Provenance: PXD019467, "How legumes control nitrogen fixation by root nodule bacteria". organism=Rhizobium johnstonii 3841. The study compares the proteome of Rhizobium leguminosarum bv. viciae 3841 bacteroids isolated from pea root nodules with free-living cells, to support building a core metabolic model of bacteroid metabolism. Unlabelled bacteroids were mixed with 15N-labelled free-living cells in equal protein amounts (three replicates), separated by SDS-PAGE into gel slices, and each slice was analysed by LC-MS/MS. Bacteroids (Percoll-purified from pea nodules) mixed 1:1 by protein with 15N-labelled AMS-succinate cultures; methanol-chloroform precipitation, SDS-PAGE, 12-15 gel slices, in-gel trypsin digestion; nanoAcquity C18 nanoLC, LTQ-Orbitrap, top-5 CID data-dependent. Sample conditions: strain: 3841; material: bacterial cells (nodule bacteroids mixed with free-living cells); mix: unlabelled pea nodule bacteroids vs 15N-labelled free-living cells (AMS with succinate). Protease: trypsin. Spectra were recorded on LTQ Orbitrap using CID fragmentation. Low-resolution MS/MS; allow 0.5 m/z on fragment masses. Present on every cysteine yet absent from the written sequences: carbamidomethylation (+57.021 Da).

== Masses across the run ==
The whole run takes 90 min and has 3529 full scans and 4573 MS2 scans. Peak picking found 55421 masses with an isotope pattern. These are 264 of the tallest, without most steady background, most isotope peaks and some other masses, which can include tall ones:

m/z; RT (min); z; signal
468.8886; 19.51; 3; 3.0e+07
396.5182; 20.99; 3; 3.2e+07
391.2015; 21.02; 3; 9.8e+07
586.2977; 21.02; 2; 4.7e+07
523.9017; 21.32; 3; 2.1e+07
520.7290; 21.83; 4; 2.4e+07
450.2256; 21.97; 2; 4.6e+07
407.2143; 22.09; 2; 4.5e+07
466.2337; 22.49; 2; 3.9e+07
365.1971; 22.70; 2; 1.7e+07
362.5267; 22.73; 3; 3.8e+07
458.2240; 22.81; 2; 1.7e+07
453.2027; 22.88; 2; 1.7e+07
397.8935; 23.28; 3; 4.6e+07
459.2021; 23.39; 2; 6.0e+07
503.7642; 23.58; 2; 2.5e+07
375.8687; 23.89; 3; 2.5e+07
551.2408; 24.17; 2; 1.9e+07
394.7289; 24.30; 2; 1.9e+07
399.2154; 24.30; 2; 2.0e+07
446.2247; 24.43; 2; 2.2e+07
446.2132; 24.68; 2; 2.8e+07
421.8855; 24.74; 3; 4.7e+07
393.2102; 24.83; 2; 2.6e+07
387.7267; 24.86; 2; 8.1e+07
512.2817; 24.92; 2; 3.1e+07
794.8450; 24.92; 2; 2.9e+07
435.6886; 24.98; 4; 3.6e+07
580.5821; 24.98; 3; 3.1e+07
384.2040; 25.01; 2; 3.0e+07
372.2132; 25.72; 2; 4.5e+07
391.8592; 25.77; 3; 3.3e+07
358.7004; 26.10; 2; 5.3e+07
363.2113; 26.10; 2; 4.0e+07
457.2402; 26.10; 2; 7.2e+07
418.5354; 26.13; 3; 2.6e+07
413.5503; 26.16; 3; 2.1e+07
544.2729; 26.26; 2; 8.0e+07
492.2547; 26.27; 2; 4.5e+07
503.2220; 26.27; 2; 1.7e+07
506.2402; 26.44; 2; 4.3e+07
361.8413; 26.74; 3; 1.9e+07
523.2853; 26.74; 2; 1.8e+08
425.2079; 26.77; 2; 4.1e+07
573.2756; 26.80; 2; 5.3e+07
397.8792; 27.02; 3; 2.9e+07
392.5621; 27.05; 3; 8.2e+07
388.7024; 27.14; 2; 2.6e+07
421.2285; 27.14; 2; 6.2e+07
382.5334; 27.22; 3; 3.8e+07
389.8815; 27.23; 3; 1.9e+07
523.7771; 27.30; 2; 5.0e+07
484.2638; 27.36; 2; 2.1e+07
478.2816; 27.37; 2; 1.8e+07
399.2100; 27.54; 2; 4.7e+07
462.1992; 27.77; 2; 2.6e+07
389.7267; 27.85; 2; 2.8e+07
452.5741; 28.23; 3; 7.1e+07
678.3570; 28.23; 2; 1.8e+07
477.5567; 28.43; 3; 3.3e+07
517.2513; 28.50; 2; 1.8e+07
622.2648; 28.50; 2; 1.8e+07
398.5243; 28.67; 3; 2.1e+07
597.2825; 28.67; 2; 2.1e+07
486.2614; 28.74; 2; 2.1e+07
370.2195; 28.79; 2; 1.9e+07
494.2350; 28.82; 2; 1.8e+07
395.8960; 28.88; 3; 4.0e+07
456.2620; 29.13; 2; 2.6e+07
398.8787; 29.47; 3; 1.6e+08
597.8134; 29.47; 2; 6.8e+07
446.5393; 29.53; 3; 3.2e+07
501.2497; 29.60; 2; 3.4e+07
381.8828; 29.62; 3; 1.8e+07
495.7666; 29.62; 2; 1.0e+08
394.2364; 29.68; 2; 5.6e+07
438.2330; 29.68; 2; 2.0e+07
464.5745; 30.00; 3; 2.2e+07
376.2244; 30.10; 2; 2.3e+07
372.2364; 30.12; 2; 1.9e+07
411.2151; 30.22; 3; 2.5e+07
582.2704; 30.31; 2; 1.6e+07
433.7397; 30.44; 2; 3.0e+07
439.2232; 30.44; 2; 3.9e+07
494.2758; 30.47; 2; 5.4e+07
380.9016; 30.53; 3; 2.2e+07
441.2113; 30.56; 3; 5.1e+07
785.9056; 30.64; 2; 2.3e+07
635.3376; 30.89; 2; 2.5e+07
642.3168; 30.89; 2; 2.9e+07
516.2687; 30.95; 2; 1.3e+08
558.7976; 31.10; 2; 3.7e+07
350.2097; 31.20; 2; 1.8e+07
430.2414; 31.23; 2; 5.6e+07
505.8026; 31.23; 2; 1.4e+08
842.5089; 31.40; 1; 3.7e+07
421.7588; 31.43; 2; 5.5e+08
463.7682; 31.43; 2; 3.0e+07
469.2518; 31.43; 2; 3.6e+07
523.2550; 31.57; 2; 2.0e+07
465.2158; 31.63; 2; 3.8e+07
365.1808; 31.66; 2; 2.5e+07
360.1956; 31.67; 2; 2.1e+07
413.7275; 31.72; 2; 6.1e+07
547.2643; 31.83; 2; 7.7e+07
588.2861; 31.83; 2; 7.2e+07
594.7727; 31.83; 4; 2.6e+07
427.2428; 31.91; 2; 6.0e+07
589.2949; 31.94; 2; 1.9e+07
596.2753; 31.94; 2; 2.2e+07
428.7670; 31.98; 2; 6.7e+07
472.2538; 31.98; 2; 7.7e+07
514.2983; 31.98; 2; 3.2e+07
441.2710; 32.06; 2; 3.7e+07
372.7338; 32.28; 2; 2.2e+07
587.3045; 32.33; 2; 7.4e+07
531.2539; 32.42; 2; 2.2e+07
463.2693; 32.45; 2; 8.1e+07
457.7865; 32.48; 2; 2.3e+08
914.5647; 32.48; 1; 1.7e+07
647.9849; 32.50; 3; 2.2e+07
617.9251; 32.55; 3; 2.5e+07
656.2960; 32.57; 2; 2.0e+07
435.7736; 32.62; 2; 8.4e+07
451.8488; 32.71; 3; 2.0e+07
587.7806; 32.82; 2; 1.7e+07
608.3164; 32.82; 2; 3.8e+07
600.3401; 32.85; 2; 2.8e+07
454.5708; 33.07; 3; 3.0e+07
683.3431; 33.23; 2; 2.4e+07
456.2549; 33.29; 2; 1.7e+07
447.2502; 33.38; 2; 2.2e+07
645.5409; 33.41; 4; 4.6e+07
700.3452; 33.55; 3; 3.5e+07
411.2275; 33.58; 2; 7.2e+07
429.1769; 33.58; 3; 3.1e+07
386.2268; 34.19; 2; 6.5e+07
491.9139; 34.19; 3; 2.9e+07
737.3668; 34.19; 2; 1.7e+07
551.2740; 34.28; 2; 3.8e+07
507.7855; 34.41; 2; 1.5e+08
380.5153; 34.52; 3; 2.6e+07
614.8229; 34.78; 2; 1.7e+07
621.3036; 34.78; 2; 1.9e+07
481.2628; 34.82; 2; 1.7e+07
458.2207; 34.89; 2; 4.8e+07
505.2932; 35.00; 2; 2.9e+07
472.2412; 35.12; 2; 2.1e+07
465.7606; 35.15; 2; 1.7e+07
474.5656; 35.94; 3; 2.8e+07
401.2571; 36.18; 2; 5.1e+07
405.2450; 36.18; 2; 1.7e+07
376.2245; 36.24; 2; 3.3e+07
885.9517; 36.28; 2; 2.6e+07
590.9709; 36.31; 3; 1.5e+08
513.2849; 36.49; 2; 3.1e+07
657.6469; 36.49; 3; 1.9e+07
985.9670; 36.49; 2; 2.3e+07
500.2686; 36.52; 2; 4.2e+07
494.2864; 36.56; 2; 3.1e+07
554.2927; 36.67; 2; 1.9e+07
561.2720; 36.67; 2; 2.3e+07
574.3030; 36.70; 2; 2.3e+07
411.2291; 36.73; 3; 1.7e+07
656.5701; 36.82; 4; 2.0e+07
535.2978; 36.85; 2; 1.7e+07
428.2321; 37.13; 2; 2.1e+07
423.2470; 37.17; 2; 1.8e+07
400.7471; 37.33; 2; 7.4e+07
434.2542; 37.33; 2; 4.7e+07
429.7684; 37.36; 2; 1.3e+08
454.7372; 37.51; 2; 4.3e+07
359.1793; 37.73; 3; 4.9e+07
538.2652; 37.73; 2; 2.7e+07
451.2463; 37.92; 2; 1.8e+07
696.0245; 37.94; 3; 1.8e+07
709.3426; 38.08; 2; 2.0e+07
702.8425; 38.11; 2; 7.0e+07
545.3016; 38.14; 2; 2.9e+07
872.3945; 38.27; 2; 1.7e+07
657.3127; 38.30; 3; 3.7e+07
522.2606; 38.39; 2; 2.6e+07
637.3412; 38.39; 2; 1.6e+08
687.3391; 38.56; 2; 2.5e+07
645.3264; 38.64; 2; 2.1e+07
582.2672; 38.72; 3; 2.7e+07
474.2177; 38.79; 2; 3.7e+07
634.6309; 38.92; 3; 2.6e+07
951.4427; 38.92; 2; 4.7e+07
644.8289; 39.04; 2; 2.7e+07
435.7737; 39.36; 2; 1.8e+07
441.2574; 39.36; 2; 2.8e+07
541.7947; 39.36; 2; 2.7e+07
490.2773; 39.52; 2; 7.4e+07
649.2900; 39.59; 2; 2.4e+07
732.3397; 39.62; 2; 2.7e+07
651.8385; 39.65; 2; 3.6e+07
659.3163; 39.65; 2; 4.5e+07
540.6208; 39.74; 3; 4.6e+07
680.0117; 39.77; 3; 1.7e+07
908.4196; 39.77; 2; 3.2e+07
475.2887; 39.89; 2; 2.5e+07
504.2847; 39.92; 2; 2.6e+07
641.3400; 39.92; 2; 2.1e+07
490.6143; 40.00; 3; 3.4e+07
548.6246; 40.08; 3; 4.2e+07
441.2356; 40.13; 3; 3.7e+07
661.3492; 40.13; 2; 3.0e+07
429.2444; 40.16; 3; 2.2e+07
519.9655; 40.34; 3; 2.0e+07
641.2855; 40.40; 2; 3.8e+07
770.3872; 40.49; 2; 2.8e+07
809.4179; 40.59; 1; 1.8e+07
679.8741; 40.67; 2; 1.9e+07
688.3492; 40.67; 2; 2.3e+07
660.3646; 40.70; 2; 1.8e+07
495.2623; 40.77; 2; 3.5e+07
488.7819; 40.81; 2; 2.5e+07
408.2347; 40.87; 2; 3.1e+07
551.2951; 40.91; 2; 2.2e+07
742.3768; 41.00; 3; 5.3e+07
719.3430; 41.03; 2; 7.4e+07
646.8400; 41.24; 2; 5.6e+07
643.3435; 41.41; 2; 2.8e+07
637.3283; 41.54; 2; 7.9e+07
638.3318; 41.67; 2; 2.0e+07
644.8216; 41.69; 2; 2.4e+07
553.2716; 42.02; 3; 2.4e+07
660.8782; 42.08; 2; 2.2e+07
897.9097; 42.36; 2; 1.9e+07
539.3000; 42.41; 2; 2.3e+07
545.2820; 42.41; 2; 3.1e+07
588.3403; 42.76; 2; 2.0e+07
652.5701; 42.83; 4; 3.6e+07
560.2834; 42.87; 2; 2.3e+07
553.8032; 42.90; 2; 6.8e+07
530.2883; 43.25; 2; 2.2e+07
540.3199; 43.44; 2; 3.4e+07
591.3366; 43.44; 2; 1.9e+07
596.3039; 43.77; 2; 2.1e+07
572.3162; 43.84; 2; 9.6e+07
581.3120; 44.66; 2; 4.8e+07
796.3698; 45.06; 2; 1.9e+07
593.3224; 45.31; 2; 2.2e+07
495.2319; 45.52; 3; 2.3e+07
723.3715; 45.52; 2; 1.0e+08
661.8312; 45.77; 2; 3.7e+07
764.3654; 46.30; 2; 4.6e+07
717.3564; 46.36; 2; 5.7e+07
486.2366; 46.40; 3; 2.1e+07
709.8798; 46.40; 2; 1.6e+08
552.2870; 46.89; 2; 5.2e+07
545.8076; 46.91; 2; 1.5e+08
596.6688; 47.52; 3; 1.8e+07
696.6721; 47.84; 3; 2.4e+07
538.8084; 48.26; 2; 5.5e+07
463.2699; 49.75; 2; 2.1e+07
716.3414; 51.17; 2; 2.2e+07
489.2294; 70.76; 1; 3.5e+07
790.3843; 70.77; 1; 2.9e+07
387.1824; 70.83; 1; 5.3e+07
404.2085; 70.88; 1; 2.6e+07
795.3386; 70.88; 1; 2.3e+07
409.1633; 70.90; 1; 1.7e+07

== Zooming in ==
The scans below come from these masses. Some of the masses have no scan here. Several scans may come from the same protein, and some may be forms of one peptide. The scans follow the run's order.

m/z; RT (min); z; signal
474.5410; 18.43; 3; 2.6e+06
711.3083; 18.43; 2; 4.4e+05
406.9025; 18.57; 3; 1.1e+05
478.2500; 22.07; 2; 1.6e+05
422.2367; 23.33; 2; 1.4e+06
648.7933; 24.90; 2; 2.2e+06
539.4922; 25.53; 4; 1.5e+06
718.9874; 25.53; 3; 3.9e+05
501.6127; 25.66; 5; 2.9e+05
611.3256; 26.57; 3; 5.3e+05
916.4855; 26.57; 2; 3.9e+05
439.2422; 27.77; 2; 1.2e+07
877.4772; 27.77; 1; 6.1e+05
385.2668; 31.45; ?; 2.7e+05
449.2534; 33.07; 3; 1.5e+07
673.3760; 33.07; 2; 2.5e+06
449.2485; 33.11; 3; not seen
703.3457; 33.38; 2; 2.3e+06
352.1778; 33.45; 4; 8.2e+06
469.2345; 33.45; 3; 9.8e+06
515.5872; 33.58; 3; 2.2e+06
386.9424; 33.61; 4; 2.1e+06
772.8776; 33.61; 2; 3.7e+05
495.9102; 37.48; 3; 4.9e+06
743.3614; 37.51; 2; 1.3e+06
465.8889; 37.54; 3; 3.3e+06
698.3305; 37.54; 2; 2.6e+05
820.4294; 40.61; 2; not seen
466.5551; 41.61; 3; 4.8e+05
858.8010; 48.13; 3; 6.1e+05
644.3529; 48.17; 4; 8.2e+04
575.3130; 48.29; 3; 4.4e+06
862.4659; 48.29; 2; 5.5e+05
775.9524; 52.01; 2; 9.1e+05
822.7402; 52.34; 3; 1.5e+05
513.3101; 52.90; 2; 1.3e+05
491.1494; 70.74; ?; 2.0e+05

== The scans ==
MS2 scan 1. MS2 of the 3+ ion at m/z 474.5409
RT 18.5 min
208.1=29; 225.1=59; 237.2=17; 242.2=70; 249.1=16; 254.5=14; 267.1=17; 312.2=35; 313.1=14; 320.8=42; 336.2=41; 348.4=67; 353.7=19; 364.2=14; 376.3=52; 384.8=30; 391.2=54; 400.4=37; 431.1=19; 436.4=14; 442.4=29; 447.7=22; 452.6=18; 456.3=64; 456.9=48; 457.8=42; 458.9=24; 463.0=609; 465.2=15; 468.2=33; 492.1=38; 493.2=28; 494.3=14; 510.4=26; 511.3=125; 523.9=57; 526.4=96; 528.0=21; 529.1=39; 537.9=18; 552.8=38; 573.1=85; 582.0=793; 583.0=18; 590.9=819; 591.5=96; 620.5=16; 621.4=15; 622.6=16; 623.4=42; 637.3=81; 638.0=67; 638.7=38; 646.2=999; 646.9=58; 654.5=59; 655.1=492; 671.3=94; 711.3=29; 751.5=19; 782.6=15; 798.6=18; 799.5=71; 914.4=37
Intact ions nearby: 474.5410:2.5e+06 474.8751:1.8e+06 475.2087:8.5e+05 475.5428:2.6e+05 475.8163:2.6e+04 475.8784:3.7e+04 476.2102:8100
Fragment assignments: 242.2 [b2+]; 312.2 [b5++]; 336.2 [y5++]; 348.4 [y3+]; 376.3 [b6++]; 400.4 [y6++]; 456.3 [b7++]; 511.3 [y4+]; 526.4 [y8++]; 590.9 [y9++]; 623.4 [b5+]; 655.1 [y10++]; 671.3 [y5+]; 799.5 [y6+]; 914.4 [y7+]
Peptide candidates:
#1 IQEHDQCYSNK [0.99]

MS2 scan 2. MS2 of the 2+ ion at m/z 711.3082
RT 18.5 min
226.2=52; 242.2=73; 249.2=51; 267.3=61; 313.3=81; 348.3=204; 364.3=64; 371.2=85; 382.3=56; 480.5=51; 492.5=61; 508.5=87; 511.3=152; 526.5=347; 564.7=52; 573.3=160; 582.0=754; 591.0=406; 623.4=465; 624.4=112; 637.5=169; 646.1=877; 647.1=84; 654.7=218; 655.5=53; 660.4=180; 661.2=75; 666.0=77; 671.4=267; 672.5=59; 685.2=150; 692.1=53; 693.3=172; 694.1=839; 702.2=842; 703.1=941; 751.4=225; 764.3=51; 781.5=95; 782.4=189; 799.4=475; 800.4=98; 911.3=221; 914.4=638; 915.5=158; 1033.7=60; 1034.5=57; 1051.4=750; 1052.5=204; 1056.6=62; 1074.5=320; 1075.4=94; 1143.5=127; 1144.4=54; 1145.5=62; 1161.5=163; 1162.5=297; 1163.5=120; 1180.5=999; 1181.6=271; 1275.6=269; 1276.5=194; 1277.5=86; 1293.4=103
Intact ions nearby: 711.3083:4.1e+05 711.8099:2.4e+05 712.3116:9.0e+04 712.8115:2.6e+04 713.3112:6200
The same neutral mass as scan 1, in a different charge state and at about the same time. Recurring here: that scan's y3+, y4+, y5+, y6+, y7+, y8++, y9++ and y10++.
Fragment assignments: 242.2 [b2+]; 348.3 [y3+]; 371.2 [b3+]; 508.5 [b4+]; 511.3 [y4+]; 526.5 [y8++]; 591.0 [y9++]; 623.4 [b5+]; 624.4 [b5+ 13C]; 654.7 [y10++]; 671.4 [y5+]; 672.5 [y5+ 13C]; 702.2 [precursor-H2O++]; 751.4 [b6+]; 782.4 [y6-NH3+]; 799.4 [y6+]; 800.4 [y6+ 13C]; 911.3 [b7+]; 914.4 [y7+]; 915.5 [y7+ 13C]; 1051.4 [y8+]; 1052.5 [y8+ 13C]; 1074.5 [b8+]; 1075.4 [b8+ 13C]; 1143.5 [b9-H2O+]; 1161.5 [b9+]; 1162.5 [y9-H2O+]; 1180.5 [y9+]; 1181.6 [y9+ 13C]; 1275.6 [b10+]; 1276.5 [b10+ 13C]
Peptide candidates:
#1 IQEHDQCYSNK [0.99]

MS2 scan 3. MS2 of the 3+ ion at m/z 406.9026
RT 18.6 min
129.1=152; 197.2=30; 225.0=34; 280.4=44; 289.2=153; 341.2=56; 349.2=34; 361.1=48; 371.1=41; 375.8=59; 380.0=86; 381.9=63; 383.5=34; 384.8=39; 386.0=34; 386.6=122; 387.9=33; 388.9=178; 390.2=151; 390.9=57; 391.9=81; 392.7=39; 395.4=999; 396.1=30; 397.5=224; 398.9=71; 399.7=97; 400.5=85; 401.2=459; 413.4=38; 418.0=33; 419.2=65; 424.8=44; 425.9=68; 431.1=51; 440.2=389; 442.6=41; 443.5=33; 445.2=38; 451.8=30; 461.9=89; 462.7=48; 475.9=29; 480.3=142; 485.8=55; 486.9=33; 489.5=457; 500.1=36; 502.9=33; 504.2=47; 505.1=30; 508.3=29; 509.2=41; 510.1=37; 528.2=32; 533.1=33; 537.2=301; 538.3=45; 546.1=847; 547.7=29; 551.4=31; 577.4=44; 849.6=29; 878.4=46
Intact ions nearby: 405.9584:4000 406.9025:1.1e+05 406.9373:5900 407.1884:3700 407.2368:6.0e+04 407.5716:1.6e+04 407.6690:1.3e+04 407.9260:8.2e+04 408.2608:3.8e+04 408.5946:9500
Fragment assignments: 129.1 [y1-H2O+]; 289.2 [y5++]; 388.9 [y7++]; 390.2 [b7++]; 401.2 [precursor-H2O+++]; 440.2 [y4+]; 480.3 [y9-H2O++]; 489.5 [y9++]; 508.3 [b9++]; 537.2 [b10++]; 546.1 [y10++]; 577.4 [y5+]
Peptide candidates:
#1 KLVTAEHVHGK [0.99]

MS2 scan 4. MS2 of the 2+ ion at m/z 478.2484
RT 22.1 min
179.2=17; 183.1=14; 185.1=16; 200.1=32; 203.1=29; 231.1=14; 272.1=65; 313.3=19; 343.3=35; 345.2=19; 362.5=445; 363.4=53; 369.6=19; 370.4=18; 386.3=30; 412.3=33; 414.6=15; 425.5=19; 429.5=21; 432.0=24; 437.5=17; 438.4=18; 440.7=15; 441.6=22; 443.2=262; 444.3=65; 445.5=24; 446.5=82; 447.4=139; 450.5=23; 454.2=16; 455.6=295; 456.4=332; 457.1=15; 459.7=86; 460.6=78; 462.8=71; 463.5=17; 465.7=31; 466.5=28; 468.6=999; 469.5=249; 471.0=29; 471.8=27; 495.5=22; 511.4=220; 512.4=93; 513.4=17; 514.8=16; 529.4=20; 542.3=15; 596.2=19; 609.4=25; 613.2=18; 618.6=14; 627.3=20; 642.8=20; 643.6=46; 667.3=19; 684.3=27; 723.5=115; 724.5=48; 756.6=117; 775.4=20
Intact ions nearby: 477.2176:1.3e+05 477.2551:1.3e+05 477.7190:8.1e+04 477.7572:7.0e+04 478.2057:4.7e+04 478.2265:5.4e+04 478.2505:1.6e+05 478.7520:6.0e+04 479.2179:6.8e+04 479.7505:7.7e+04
Fragment assignments: 200.1 [b2+]; 272.1 [y2+]; 343.3 [y3+]; 511.4 [y5-H2O+]; 512.4 [y5-H2O+ 13C]; 529.4 [y5+]; 684.3 [b7+]; 756.6 [y7+]
Peptide candidates:
#1 AQLNDAAPR [0.99]

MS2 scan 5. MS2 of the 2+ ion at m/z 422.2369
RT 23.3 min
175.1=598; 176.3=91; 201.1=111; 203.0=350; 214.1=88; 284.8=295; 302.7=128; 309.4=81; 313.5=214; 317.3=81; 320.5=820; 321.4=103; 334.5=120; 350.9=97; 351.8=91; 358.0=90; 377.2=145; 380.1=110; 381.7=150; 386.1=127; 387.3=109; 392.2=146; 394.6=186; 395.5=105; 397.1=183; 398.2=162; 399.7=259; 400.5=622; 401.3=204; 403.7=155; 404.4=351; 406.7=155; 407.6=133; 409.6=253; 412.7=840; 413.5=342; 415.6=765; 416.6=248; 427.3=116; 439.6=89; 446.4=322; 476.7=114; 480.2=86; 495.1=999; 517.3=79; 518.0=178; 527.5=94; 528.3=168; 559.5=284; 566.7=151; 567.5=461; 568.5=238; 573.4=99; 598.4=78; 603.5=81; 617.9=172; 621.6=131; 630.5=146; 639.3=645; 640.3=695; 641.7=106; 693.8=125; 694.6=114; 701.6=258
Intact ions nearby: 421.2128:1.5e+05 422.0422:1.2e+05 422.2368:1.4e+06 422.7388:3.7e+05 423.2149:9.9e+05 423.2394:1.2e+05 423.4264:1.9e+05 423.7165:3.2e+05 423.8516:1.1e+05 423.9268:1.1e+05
Fragment assignments: 175.1 [y1+]; 214.1 [b3+]; 317.3 [y3+]; 446.4 [y4+]; 527.5 [b6+]; 559.5 [y5+]; 598.4 [b7+]; 630.5 [y6+]; 701.6 [y7+]
Peptide candidates:
#1 AAAALEAAR [0.90]

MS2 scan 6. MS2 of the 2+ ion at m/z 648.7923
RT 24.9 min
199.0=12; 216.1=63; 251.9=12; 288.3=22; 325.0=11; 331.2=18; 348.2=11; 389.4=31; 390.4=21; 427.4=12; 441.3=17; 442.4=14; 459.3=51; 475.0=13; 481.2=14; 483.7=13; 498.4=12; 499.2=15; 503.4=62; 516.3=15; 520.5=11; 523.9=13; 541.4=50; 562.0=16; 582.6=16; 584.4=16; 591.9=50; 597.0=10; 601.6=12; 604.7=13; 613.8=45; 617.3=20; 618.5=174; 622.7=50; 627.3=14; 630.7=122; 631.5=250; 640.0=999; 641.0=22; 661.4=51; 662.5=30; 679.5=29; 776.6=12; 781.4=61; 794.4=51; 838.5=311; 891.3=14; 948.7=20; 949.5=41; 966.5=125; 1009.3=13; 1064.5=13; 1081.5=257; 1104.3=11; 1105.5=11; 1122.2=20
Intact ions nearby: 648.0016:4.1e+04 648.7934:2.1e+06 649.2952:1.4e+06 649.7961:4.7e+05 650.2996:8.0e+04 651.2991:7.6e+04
Fragment assignments: 216.1 [b2+]; 288.3 [y2+]; 389.4 [y3+]; 459.3 [b4+]; 503.4 [y4+]; 541.4 [y9++]; 591.9 [y10++]; 618.5 [y5+]; 640.0 [precursor-H2O++]; 661.4 [b6-H2O+]; 679.5 [b6+]; 781.4 [y6+]; 794.4 [b7+]; 838.5 [y7+]; 949.5 [y8-NH3+]; 966.5 [y8+]; 1081.5 [y9+]
Peptide candidates:
#1 NTDQGYDNTLR [0.99]

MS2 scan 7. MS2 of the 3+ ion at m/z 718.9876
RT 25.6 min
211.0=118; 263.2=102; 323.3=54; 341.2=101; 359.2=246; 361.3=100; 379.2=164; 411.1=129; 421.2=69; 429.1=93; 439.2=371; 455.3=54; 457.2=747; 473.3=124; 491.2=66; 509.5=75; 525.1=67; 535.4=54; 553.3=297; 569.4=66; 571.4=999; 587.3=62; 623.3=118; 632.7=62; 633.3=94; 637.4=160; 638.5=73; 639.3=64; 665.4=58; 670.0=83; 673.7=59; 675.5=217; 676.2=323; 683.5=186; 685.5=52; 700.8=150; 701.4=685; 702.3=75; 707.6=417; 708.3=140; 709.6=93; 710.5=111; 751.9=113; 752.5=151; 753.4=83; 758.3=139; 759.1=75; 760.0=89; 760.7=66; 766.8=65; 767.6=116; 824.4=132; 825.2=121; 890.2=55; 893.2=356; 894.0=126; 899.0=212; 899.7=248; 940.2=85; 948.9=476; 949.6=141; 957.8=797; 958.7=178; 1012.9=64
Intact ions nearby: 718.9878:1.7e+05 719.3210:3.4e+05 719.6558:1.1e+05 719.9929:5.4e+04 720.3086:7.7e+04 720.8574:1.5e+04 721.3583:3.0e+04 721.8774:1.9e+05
Against scan 2, the neutral mass is about 733.34 Da heavier. Recurring here: scan 2's b5+. Moved by the same mass, divided by the ion's charge: that scan's y8++ to 893.2 (y14++ here), y9++ to 957.8 (y15++ here).
Fragment assignments: 341.2 [y3-H2O+]; 359.2 [y3+]; 491.2 [b4-NH3+]; 623.3 [b5+]; 637.4 [y5+]; 752.5 [y6+]; 753.4 [y6+ 13C]; 760.0 [b12++]; 766.8 [y12++]; 824.4 [y13++]; 893.2 [y14++]; 899.0 [b14++]; 957.8 [y15++]
Peptide candidates:
#1 IQEHDQCYSNKDYDIAR [0.99]

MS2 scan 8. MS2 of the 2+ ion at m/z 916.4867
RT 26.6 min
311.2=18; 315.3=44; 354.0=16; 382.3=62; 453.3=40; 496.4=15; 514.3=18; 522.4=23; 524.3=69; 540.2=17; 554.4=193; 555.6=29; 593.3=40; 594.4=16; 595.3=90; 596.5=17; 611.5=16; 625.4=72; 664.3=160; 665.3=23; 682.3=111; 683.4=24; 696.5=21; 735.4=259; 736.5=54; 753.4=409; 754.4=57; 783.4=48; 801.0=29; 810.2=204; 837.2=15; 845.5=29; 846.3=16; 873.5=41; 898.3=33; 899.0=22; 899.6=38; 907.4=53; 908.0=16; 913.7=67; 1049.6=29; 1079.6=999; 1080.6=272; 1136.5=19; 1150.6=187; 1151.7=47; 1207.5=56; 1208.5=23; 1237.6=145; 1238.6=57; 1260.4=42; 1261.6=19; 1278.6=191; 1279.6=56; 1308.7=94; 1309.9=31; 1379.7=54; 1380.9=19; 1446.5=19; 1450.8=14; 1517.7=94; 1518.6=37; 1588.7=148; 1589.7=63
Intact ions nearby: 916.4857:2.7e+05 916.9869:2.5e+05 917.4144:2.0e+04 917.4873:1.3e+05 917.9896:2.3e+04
Fragment assignments: 311.2 [b4+]; 315.3 [y3+]; 382.3 [b5+]; 453.3 [b6+]; 524.3 [b7+]; 554.4 [y6+]; 555.6 [y6+ 13C]; 595.3 [b8+]; 625.4 [y7+]; 664.3 [b9-H2O+]; 665.3 [b9-H2O+ 13C]; 682.3 [b9+]; 683.4 [b9+ 13C]; 696.5 [y8+]; 735.4 [b10-H2O+]; 736.5 [b10-H2O+ 13C]; 753.4 [b10+]; 754.4 [b10+ 13C]; 783.4 [y9+]; 810.2 [y19++]; 845.5 [y20++]; 907.4 [precursor-H2O++]; 1049.6 [b13+]; 1079.6 [y12+]; 1080.6 [y12+ 13C]; 1136.5 [b14+]; 1150.6 [y13+]; 1151.7 [y13+ 13C]; 1207.5 [b15+]; 1208.5 [b15+ 13C]; 1237.6 [y14+]; 1238.6 [y14+ 13C]; 1278.6 [b16+]; 1279.6 [b16+ 13C]; 1308.7 [y15+]; 1379.7 [y16+]; 1380.9 [y16+ 13C]; 1517.7 [b19+]; 1518.6 [b19+ 13C]; 1588.7 [b20+]; 1589.7 [b20+ 13C]
Peptide candidates:
#1 AAAPAAAASAPQASAAPAAAPK [0.99]

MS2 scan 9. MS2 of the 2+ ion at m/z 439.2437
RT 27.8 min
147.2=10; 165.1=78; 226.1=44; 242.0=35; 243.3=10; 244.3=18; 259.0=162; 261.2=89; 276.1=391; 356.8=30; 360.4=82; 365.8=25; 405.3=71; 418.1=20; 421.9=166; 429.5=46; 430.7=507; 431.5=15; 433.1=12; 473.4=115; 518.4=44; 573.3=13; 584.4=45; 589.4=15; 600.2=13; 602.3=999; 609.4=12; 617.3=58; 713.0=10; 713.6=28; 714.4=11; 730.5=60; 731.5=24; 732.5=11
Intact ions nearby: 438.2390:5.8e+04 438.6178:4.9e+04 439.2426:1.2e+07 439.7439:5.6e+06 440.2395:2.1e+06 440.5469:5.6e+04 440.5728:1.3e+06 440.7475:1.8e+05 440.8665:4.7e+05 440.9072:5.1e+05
Fragment assignments: 147.2 [y1+]; 261.2 [y2+]; 276.1 [b2+]; 356.8 [y6-H2O++]; 360.4 [y3+]; 365.8 [y6++]; 405.3 [b3+]; 473.4 [y4+]; 518.4 [b4+]; 584.4 [y5-H2O+]; 602.3 [y5+]; 617.3 [b5+]; 730.5 [y6+]; 731.5 [b6+]; 732.5 [b6+ 13C]
Peptide candidates:
#1 FQELVNK [0.99]

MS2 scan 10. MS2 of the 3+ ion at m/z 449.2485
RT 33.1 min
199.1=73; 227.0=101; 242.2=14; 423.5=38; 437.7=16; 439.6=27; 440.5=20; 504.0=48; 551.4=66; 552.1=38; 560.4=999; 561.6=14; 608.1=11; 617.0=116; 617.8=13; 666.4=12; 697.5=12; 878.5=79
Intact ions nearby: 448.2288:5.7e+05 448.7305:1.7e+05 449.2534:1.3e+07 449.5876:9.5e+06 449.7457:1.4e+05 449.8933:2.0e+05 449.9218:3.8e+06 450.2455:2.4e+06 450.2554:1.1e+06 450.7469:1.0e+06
Fragment assignments: 199.1 [a2+]; 227.0 [b2+]; 423.5 [y3+]; 439.6 [y7++]; 551.4 [y9-H2O++]; 560.4 [y9++]; 617.0 [y10++]; 666.4 [y5+]; 878.5 [y7+]
Peptide candidates:
#1 ILIKPDNETFR [0.90]

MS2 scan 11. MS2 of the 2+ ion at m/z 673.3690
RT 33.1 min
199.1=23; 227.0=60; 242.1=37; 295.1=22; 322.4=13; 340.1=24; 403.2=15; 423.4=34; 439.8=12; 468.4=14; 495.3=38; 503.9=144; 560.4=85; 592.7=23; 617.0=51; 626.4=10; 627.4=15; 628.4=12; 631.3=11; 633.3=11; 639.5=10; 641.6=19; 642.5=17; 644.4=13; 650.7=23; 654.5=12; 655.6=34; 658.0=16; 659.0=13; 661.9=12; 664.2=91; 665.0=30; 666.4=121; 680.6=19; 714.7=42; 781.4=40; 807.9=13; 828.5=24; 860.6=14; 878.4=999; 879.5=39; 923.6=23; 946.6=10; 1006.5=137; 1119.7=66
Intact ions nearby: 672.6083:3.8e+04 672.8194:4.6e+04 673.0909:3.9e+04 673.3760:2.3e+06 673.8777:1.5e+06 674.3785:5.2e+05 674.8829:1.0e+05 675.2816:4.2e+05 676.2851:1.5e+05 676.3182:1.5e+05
The same neutral mass as scan 10, at another charge and at about the same time. The peaks in common include scan 10's y3+, y5+, y7+, y9++ and y10++.
Fragment assignments: 199.1 [a2+]; 423.4 [y3+]; 503.9 [y8++]; 560.4 [y9++]; 617.0 [y10++]; 664.2 [precursor-H2O++]; 666.4 [y5+]; 781.4 [y6+]; 878.4 [y7+]; 879.5 [y7+ 13C]; 923.6 [b8+]; 1006.5 [y8+]; 1119.7 [y9+]
Peptide candidates:
#1 ILIKPDNETFR [0.90]

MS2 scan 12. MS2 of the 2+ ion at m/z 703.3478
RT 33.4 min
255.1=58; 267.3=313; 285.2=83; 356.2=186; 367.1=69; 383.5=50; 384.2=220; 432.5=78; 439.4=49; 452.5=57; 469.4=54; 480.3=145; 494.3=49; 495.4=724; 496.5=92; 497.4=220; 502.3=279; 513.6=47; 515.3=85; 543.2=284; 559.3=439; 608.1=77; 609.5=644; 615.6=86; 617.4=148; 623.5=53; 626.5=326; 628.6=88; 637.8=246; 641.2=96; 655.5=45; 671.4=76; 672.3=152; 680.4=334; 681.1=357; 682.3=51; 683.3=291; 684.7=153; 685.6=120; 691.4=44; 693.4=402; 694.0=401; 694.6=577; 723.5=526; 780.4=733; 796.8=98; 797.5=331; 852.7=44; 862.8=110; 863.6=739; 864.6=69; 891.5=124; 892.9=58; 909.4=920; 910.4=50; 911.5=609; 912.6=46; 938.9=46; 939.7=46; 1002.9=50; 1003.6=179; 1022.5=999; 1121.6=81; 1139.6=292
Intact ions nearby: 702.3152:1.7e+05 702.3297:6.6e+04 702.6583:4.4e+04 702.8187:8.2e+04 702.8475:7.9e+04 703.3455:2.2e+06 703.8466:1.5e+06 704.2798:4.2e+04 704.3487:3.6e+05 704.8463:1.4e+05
Fragment assignments: 267.3 [b3-H2O+]; 285.2 [b3+]; 356.2 [a4+]; 384.2 [b4+]; 439.4 [y3+]; 469.4 [a5+]; 480.3 [b5-NH3+]; 497.4 [b5+]; 626.5 [b6+]; 637.8 [y11-H2O++]; 683.3 [y5+]; 694.6 [precursor-H2O++]; 723.5 [b7+]; 780.4 [y6+]; 909.4 [y7+]; 910.4 [y7+ 13C]; 1022.5 [y8+]; 1121.6 [y9+]
Peptide candidates:
#1 IGNVIEPDEYEK [0.99]

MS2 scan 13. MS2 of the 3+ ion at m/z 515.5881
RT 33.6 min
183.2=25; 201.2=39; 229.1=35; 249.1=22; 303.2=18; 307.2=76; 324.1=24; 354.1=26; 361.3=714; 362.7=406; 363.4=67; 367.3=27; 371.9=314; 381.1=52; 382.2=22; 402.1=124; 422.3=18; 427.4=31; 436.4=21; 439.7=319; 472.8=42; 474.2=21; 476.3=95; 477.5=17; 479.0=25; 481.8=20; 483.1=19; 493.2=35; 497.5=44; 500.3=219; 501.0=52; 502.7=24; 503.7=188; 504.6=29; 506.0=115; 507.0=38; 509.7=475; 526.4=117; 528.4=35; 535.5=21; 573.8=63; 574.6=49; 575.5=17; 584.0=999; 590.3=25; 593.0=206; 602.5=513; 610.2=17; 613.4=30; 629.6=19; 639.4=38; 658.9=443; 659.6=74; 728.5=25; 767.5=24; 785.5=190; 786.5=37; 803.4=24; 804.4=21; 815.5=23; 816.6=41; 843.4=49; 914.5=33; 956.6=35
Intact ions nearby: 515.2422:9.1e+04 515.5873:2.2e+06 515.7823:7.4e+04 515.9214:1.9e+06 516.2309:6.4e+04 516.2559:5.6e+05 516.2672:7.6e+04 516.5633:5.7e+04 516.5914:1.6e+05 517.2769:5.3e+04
Fragment assignments: 201.2 [a2+]; 229.1 [b2+]; 361.3 [y2+]; 371.9 [y5++]; 402.1 [y9+++ or b7++]; 436.4 [y6++]; 439.7 [y10+++]; 476.3 [y3+]; 477.5 [y3+ 13C]; 500.3 [y7++]; 509.7 [precursor-H2O+++]; 526.4 [b9-H2O++]; 528.4 [b5-H2O+]; 535.5 [b9++]; 573.8 [y8++]; 584.0 [b10-H2O++]; 593.0 [b10++]; 602.5 [y9++]; 613.4 [y4+]; 658.9 [y10++]; 785.5 [b7-H2O+]; 786.5 [b7-H2O+ 13C]; 803.4 [b7+]; 914.5 [b8-H2O+]
Peptide candidates:
#1 EVLGFKEEHDWR [0.99]

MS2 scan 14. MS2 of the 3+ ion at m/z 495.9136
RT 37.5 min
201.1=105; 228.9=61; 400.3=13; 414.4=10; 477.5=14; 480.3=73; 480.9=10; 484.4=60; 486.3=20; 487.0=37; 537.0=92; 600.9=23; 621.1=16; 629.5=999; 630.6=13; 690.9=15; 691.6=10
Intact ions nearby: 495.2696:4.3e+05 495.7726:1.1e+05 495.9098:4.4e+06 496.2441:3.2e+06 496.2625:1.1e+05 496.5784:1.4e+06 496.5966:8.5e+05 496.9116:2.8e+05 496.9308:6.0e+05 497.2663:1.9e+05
Fragment assignments: 201.1 [a2+]; 228.9 [b2+]; 480.3 [y7++]; 537.0 [y8++]; 600.9 [y9++]; 629.5 [y10++]
Peptide candidates:
#1 DLGQICHLCIEK [0.90]

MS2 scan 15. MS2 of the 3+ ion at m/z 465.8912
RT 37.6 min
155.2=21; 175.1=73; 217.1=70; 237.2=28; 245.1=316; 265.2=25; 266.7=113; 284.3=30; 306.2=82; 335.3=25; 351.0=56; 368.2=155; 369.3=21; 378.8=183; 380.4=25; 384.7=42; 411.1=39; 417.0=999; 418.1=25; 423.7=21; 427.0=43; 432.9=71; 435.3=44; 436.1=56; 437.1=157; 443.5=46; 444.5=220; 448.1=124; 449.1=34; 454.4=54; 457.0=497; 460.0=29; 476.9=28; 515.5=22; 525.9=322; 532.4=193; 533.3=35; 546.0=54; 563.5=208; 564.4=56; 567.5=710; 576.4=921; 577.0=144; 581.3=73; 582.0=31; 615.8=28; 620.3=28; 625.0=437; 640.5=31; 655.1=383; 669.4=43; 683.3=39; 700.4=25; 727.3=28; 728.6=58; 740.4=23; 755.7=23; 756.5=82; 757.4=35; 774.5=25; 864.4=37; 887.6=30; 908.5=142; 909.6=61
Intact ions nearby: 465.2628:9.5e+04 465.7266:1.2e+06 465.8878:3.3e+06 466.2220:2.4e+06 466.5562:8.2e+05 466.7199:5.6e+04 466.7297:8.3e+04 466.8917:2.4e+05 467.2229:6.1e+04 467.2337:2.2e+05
Fragment assignments: 175.1 [y1+]; 217.1 [a2+]; 245.1 [b2+]; 266.7 [y4++]; 306.2 [y2+]; 335.3 [y5++]; 378.8 [y9-H2O+++]; 417.0 [y10+++]; 432.9 [b7++]; 444.5 [y7++]; 525.9 [y8++]; 532.4 [y4+]; 533.3 [y4+ 13C]; 567.5 [y9-H2O++]; 576.4 [y9++]; 625.0 [y10++]; 669.4 [y5+]; 727.3 [b6+]; 740.4 [y6+]; 864.4 [b7+]; 887.6 [y7+]
Peptide candidates:
#1 FPTYFAHPEMR [0.99]

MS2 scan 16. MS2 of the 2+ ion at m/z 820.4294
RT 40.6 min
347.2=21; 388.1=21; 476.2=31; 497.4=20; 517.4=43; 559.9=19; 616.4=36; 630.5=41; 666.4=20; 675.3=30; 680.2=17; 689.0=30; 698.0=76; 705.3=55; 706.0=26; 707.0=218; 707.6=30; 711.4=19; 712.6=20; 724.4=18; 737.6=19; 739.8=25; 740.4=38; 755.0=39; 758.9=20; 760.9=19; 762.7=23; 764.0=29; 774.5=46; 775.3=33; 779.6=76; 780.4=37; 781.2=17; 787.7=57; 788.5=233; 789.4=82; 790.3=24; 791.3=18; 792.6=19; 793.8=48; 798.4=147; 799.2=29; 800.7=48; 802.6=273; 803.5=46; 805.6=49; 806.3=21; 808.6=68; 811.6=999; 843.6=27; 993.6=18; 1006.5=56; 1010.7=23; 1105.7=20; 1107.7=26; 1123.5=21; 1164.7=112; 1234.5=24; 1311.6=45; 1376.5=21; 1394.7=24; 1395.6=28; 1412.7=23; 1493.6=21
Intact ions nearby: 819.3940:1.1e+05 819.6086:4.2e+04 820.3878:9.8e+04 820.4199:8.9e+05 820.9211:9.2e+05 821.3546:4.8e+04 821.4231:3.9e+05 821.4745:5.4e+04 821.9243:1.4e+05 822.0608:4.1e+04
Fragment assignments: 388.1 [y4+]; 476.2 [b4+]; 517.4 [y5+]; 616.4 [b6-H2O+]; 630.5 [y6+]; 707.0 [y13++]; 764.0 [y14++]; 811.6 [precursor-H2O++]; 843.6 [y8+]; 1006.5 [y9+]; 1010.7 [b9+]; 1107.7 [y10+]; 1123.5 [b10+]; 1164.7 [y11+]; 1234.5 [b11-H2O+]; 1311.6 [y12+]; 1412.7 [y13+]; 1493.6 [b14+]
Peptide candidates:
#1 INTM(ox)GTYNVIEAAVK [0.99]

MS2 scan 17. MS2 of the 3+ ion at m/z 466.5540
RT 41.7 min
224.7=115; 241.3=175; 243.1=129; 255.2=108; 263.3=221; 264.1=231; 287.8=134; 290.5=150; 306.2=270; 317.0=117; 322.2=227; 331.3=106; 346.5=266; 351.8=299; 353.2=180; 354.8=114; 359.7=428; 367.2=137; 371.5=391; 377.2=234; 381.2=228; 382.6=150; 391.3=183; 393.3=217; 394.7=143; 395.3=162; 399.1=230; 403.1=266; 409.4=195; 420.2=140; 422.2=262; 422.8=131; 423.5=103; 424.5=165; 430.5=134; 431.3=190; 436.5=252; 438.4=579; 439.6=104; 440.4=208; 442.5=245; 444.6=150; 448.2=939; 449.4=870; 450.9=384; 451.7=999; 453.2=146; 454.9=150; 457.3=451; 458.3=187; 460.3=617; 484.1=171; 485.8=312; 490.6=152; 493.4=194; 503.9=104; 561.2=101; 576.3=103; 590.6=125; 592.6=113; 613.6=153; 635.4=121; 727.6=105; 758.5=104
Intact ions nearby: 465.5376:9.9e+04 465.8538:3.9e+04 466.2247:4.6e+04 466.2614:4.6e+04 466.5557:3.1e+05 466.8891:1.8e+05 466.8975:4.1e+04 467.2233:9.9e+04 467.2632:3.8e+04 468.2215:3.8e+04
Fragment assignments: none
Peptide candidates: no peptide assigned

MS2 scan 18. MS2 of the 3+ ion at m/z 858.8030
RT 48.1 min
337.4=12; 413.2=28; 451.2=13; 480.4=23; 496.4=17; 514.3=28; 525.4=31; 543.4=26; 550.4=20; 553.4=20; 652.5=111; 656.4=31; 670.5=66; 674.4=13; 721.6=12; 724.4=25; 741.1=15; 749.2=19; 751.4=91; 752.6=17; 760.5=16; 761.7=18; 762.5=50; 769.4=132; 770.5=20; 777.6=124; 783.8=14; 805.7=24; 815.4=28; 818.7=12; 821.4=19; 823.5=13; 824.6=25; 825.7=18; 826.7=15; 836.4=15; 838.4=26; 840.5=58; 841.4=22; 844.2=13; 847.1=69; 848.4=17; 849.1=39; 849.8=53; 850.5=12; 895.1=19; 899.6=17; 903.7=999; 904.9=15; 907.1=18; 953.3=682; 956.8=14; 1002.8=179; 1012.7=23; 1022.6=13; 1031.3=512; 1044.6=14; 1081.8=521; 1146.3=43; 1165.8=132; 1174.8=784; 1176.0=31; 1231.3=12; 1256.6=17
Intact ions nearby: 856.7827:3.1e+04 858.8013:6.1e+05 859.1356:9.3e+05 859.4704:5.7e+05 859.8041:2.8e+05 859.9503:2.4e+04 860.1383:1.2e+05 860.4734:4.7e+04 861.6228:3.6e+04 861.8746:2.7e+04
Fragment assignments: 413.2 [b4+]; 514.3 [b5+]; 543.4 [a6+]; 550.4 [y4+]; 670.5 [b7+]; 751.4 [b8-H2O+]; 752.6 [b8-H2O+ 13C]; 762.5 [y6+]; 769.4 [b8+]; 770.5 [b8+ 13C]; 777.6 [y21-H2O+++]; 805.7 [y13++]; 903.7 [y15++]; 953.3 [y16++]; 1002.8 [y17++]; 1031.3 [y18++]; 1081.8 [y19++]; 1146.3 [y20++]; 1165.8 [y21-H2O++]; 1174.8 [y21++]
Peptide candidates:
#1 IIGETGVVPVINQIELHPDFQQK [0.99]

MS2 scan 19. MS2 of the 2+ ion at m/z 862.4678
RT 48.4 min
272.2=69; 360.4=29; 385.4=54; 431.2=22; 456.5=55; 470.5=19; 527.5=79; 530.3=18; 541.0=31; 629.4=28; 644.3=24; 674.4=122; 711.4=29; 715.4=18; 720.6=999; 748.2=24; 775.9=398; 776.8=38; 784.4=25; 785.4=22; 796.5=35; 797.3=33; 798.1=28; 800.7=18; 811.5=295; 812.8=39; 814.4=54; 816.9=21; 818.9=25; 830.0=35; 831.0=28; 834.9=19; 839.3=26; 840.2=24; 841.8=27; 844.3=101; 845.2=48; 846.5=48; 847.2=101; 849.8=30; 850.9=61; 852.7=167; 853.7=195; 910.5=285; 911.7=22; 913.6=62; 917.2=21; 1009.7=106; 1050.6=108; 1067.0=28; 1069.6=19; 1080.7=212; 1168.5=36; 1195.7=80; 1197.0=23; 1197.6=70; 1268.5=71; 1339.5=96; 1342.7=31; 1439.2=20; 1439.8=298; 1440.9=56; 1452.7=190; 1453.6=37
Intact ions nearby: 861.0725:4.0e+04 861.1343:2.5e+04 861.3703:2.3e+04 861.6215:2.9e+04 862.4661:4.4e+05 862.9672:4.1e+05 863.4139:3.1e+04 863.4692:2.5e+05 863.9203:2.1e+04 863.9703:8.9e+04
Fragment assignments: 272.2 [y2+]; 385.4 [y3+]; 541.0 [y10++]; 644.3 [b6+]; 674.4 [y6+]; 715.4 [b7+]; 720.6 [y13++]; 775.9 [b15++ or y14-H2O++]; 796.5 [b8-H2O+]; 811.5 [y7+]; 814.4 [b8+]; 853.7 [precursor-H2O++]; 910.5 [y8+]; 911.7 [y8+ 13C]; 913.6 [b9+]; 1009.7 [y9+]; 1050.6 [b10+]; 1080.7 [y10+]; 1195.7 [y11+]; 1197.6 [b11+]; 1268.5 [b12+]; 1339.5 [b13+]; 1342.7 [y12+]; 1439.8 [y13+]; 1440.9 [y13+ 13C]; 1452.7 [b14+]; 1453.6 [b14+ 13C]
Peptide candidates:
#1 GVQPFDAVVHFAAIPR [0.99]

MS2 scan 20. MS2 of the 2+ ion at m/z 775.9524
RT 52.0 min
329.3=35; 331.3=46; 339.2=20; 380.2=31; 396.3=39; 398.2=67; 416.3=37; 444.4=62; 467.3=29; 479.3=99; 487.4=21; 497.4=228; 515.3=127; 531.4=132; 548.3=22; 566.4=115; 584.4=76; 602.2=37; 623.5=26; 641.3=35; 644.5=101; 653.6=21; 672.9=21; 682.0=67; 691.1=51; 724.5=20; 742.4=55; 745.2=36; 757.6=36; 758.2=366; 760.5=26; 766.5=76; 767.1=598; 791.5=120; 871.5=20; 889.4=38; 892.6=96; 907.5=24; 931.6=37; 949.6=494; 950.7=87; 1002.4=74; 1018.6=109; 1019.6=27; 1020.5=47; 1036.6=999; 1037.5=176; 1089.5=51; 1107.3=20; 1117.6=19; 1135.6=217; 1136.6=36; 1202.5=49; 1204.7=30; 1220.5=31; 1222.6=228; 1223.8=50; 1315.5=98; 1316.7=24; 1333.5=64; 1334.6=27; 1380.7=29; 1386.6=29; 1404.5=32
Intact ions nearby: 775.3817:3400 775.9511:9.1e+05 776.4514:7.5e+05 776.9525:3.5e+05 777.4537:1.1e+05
Fragment assignments: 329.3 [b4+]; 331.3 [y3+]; 398.2 [b5-H2O+]; 416.3 [b5+]; 444.4 [y4+]; 487.4 [a6+]; 497.4 [b6-H2O+]; 515.3 [b6+]; 531.4 [y5+]; 584.4 [b7-H2O+]; 602.2 [b7+]; 641.3 [b8-H2O+]; 644.5 [y6+]; 691.1 [y14++]; 742.4 [b9-H2O+]; 760.5 [b9+]; 767.1 [precursor-H2O++]; 791.5 [y7+]; 889.4 [b10-H2O+]; 892.6 [y8+]; 907.5 [b10+]; 931.6 [y9-H2O+]; 949.6 [y9+]; 950.7 [y9+ 13C]; 1002.4 [b11-H2O+]; 1018.6 [y10-H2O+]; 1020.5 [b11+]; 1036.6 [y10+]; 1037.5 [y10+ 13C]; 1089.5 [b12-H2O+]; 1117.6 [y11-H2O+]; 1135.6 [y11+]; 1136.6 [y11+ 13C]; 1204.7 [y12-H2O+]; 1220.5 [b13+]; 1222.6 [y12+]; 1223.8 [y12+ 13C]; 1380.7 [y14+]
Peptide candidates:
#1 VAGTSVSGTFLSLIAK [0.90]

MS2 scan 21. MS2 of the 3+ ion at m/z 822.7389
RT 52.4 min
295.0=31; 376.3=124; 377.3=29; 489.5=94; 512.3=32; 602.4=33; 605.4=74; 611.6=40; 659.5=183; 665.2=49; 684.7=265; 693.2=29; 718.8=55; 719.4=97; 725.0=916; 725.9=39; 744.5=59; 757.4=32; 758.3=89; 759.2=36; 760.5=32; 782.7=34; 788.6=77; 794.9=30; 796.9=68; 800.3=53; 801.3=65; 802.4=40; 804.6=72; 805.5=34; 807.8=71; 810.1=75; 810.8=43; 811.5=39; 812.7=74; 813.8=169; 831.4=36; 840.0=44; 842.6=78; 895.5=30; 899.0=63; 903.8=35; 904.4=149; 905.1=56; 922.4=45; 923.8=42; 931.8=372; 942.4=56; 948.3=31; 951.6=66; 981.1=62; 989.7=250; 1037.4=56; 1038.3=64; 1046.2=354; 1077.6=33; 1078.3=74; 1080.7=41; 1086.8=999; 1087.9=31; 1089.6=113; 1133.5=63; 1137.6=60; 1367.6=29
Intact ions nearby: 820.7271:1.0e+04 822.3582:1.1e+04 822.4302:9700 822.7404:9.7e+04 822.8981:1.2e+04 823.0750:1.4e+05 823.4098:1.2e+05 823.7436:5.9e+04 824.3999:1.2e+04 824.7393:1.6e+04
Fragment assignments: 376.3 [y3+]; 377.3 [y3+ 13C]; 489.5 [y4+]; 602.4 [y5+]; 605.4 [b5+]; 659.5 [y6+]; 725.0 [y19+++]; 788.6 [y7+]; 840.0 [b14++]; 904.4 [b15++]; 931.8 [y16++]; 951.6 [y8+]; 989.7 [b17++]; 1038.3 [y18++]; 1046.2 [b18++]; 1080.7 [y9+]; 1086.8 [y19++]; 1089.6 [b19++]; 1137.6 [y10+]
Peptide candidates:
#1 FFPNVPFTHEIGEYEGLLSNR [0.99]

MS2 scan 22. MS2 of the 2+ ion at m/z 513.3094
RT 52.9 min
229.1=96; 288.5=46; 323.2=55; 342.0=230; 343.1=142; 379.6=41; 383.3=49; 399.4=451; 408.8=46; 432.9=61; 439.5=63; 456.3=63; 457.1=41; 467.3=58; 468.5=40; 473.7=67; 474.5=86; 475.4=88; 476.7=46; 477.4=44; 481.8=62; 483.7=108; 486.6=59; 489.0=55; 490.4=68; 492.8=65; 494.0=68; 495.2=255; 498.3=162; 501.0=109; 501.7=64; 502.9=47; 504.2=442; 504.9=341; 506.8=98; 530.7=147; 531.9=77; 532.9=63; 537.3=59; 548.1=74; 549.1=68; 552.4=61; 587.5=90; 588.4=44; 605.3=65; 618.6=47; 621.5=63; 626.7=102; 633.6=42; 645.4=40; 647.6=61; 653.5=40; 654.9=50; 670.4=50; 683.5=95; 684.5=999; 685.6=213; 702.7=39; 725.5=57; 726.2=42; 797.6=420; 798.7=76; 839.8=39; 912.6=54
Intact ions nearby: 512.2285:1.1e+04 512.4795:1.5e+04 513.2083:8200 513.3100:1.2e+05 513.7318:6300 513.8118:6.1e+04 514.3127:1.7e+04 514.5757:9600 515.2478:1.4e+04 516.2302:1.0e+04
Fragment assignments: 229.1 [b2+]; 288.5 [y2+]; 399.4 [y6++]; 439.5 [b4+]; 474.5 [y3+]; 504.2 [precursor-H2O++]; 552.4 [b5+]; 587.5 [y4+]; 588.4 [y4+ 13C]; 684.5 [y5+]; 685.6 [y5+ 13C]; 797.6 [y6+]; 798.7 [y6+ 13C]; 912.6 [y7+]
Peptide candidates:
#1 LDLPLWLR [0.99]

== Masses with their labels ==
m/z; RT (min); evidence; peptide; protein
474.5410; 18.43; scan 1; IQEHDQCYSNK; Virulence factor Evf domain-containing protein (Q1M7W1)
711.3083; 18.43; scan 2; IQEHDQCYSNK; Virulence factor Evf domain-containing protein (Q1M7W1)
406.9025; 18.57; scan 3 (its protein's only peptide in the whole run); KLVTAEHVHGK; iunH1 (rests on one peptide)
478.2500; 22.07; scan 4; AQLNDAAPR; pdhC
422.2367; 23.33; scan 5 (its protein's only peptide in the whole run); AAAALEAAR; Hydrolase (Q1MKX2) (rests on one peptide)
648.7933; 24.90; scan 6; NTDQGYDNTLR; dkgA
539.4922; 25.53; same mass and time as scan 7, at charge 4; IQEHDQCYSNKDYDIAR; Virulence factor Evf domain-containing protein (Q1M7W1)
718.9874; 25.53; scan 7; IQEHDQCYSNKDYDIAR; Virulence factor Evf domain-containing protein (Q1M7W1)
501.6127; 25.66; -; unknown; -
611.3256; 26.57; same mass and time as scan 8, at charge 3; AAAPAAAASAPQASAAPAAAPK; pdhC
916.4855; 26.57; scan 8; AAAPAAAASAPQASAAPAAAPK; pdhC
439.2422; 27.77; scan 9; FQELVNK; Virulence factor Evf domain-containing protein (Q1M7W1)
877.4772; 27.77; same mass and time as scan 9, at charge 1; FQELVNK; Virulence factor Evf domain-containing protein (Q1M7W1)
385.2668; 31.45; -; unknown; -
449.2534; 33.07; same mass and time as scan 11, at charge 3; ILIKPDNETFR; Dehydratase/oxidoreductase (Q1MIF7)
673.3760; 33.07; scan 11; ILIKPDNETFR; Dehydratase/oxidoreductase (Q1MIF7)
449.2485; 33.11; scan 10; ILIKPDNETFR; Dehydratase/oxidoreductase (Q1MIF7)
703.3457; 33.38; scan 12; IGNVIEPDEYEK; Dehydratase/oxidoreductase (Q1MIF7)
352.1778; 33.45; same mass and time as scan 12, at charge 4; IGNVIEPDEYEK; Dehydratase/oxidoreductase (Q1MIF7)
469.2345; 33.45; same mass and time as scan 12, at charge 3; IGNVIEPDEYEK; Dehydratase/oxidoreductase (Q1MIF7)
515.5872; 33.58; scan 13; EVLGFKEEHDWR; Dehydratase/oxidoreductase (Q1MIF7)
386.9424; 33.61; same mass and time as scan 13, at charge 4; EVLGFKEEHDWR; Dehydratase/oxidoreductase (Q1MIF7)
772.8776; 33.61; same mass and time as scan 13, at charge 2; EVLGFKEEHDWR; Dehydratase/oxidoreductase (Q1MIF7)
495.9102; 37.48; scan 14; DLGQICHLCIEK; Dehydratase/oxidoreductase (Q1MIF7)
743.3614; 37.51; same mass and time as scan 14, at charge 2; DLGQICHLCIEK; Dehydratase/oxidoreductase (Q1MIF7)
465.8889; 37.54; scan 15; FPTYFAHPEMR; Dehydratase/oxidoreductase (Q1MIF7)
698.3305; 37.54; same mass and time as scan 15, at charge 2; FPTYFAHPEMR; Dehydratase/oxidoreductase (Q1MIF7)
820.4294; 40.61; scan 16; INTM(ox)GTYNVIEAAVK; Dehydratase/oxidoreductase (Q1MIF7)
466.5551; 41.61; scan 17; unknown; -
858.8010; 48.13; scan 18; IIGETGVVPVINQIELHPDFQQK; dkgA
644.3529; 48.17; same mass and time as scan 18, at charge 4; IIGETGVVPVINQIELHPDFQQK; dkgA
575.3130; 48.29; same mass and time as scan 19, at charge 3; GVQPFDAVVHFAAIPR; Dehydratase/oxidoreductase (Q1MIF7)
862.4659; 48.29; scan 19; GVQPFDAVVHFAAIPR; Dehydratase/oxidoreductase (Q1MIF7)
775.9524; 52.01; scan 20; VAGTSVSGTFLSLIAK; Virulence factor Evf domain-containing protein (Q1M7W1)
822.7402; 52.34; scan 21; FFPNVPFTHEIGEYEGLLSNR; Dehydratase/oxidoreductase (Q1MIF7)
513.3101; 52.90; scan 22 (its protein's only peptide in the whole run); LDLPLWLR; Putative 4-hydroxy-4-methyl-2-oxoglutarate aldolase (Q1MCI4) (rests on one peptide)
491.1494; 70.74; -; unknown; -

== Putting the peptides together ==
- Scans 1, 2, 7, 9 and 20: 4 peptides of Virulence factor Evf domain-containing protein (pRL100193, Q1M7W1). These scans cover residues 4-20, 127-142 and 253-259 of its 286 residues.
- Scans 4 and 8: 2 peptides of Acetyltransferase component of pyruvate dehydrogenase complex (pdhC, Q1MH32). These scans cover residues 184-205 and 263-271 of its 451 residues.
- Scans 6 and 18: 2 peptides of 2,5-diketo-D-gluconic acid reductase A (dkgA, Q1MAJ7). These scans cover residues 79-89 and 150-172 of its 276 residues.
- Scans 10, 11, 12, 13, 14, 15, 16, 19 and 21: 8 peptides of Dehydratase/oxidoreductase (RL1758, Q1MIF7). These scans cover residues 73-114, 184-206, 218-229, 257-277 and 281-292 of its 297 residues.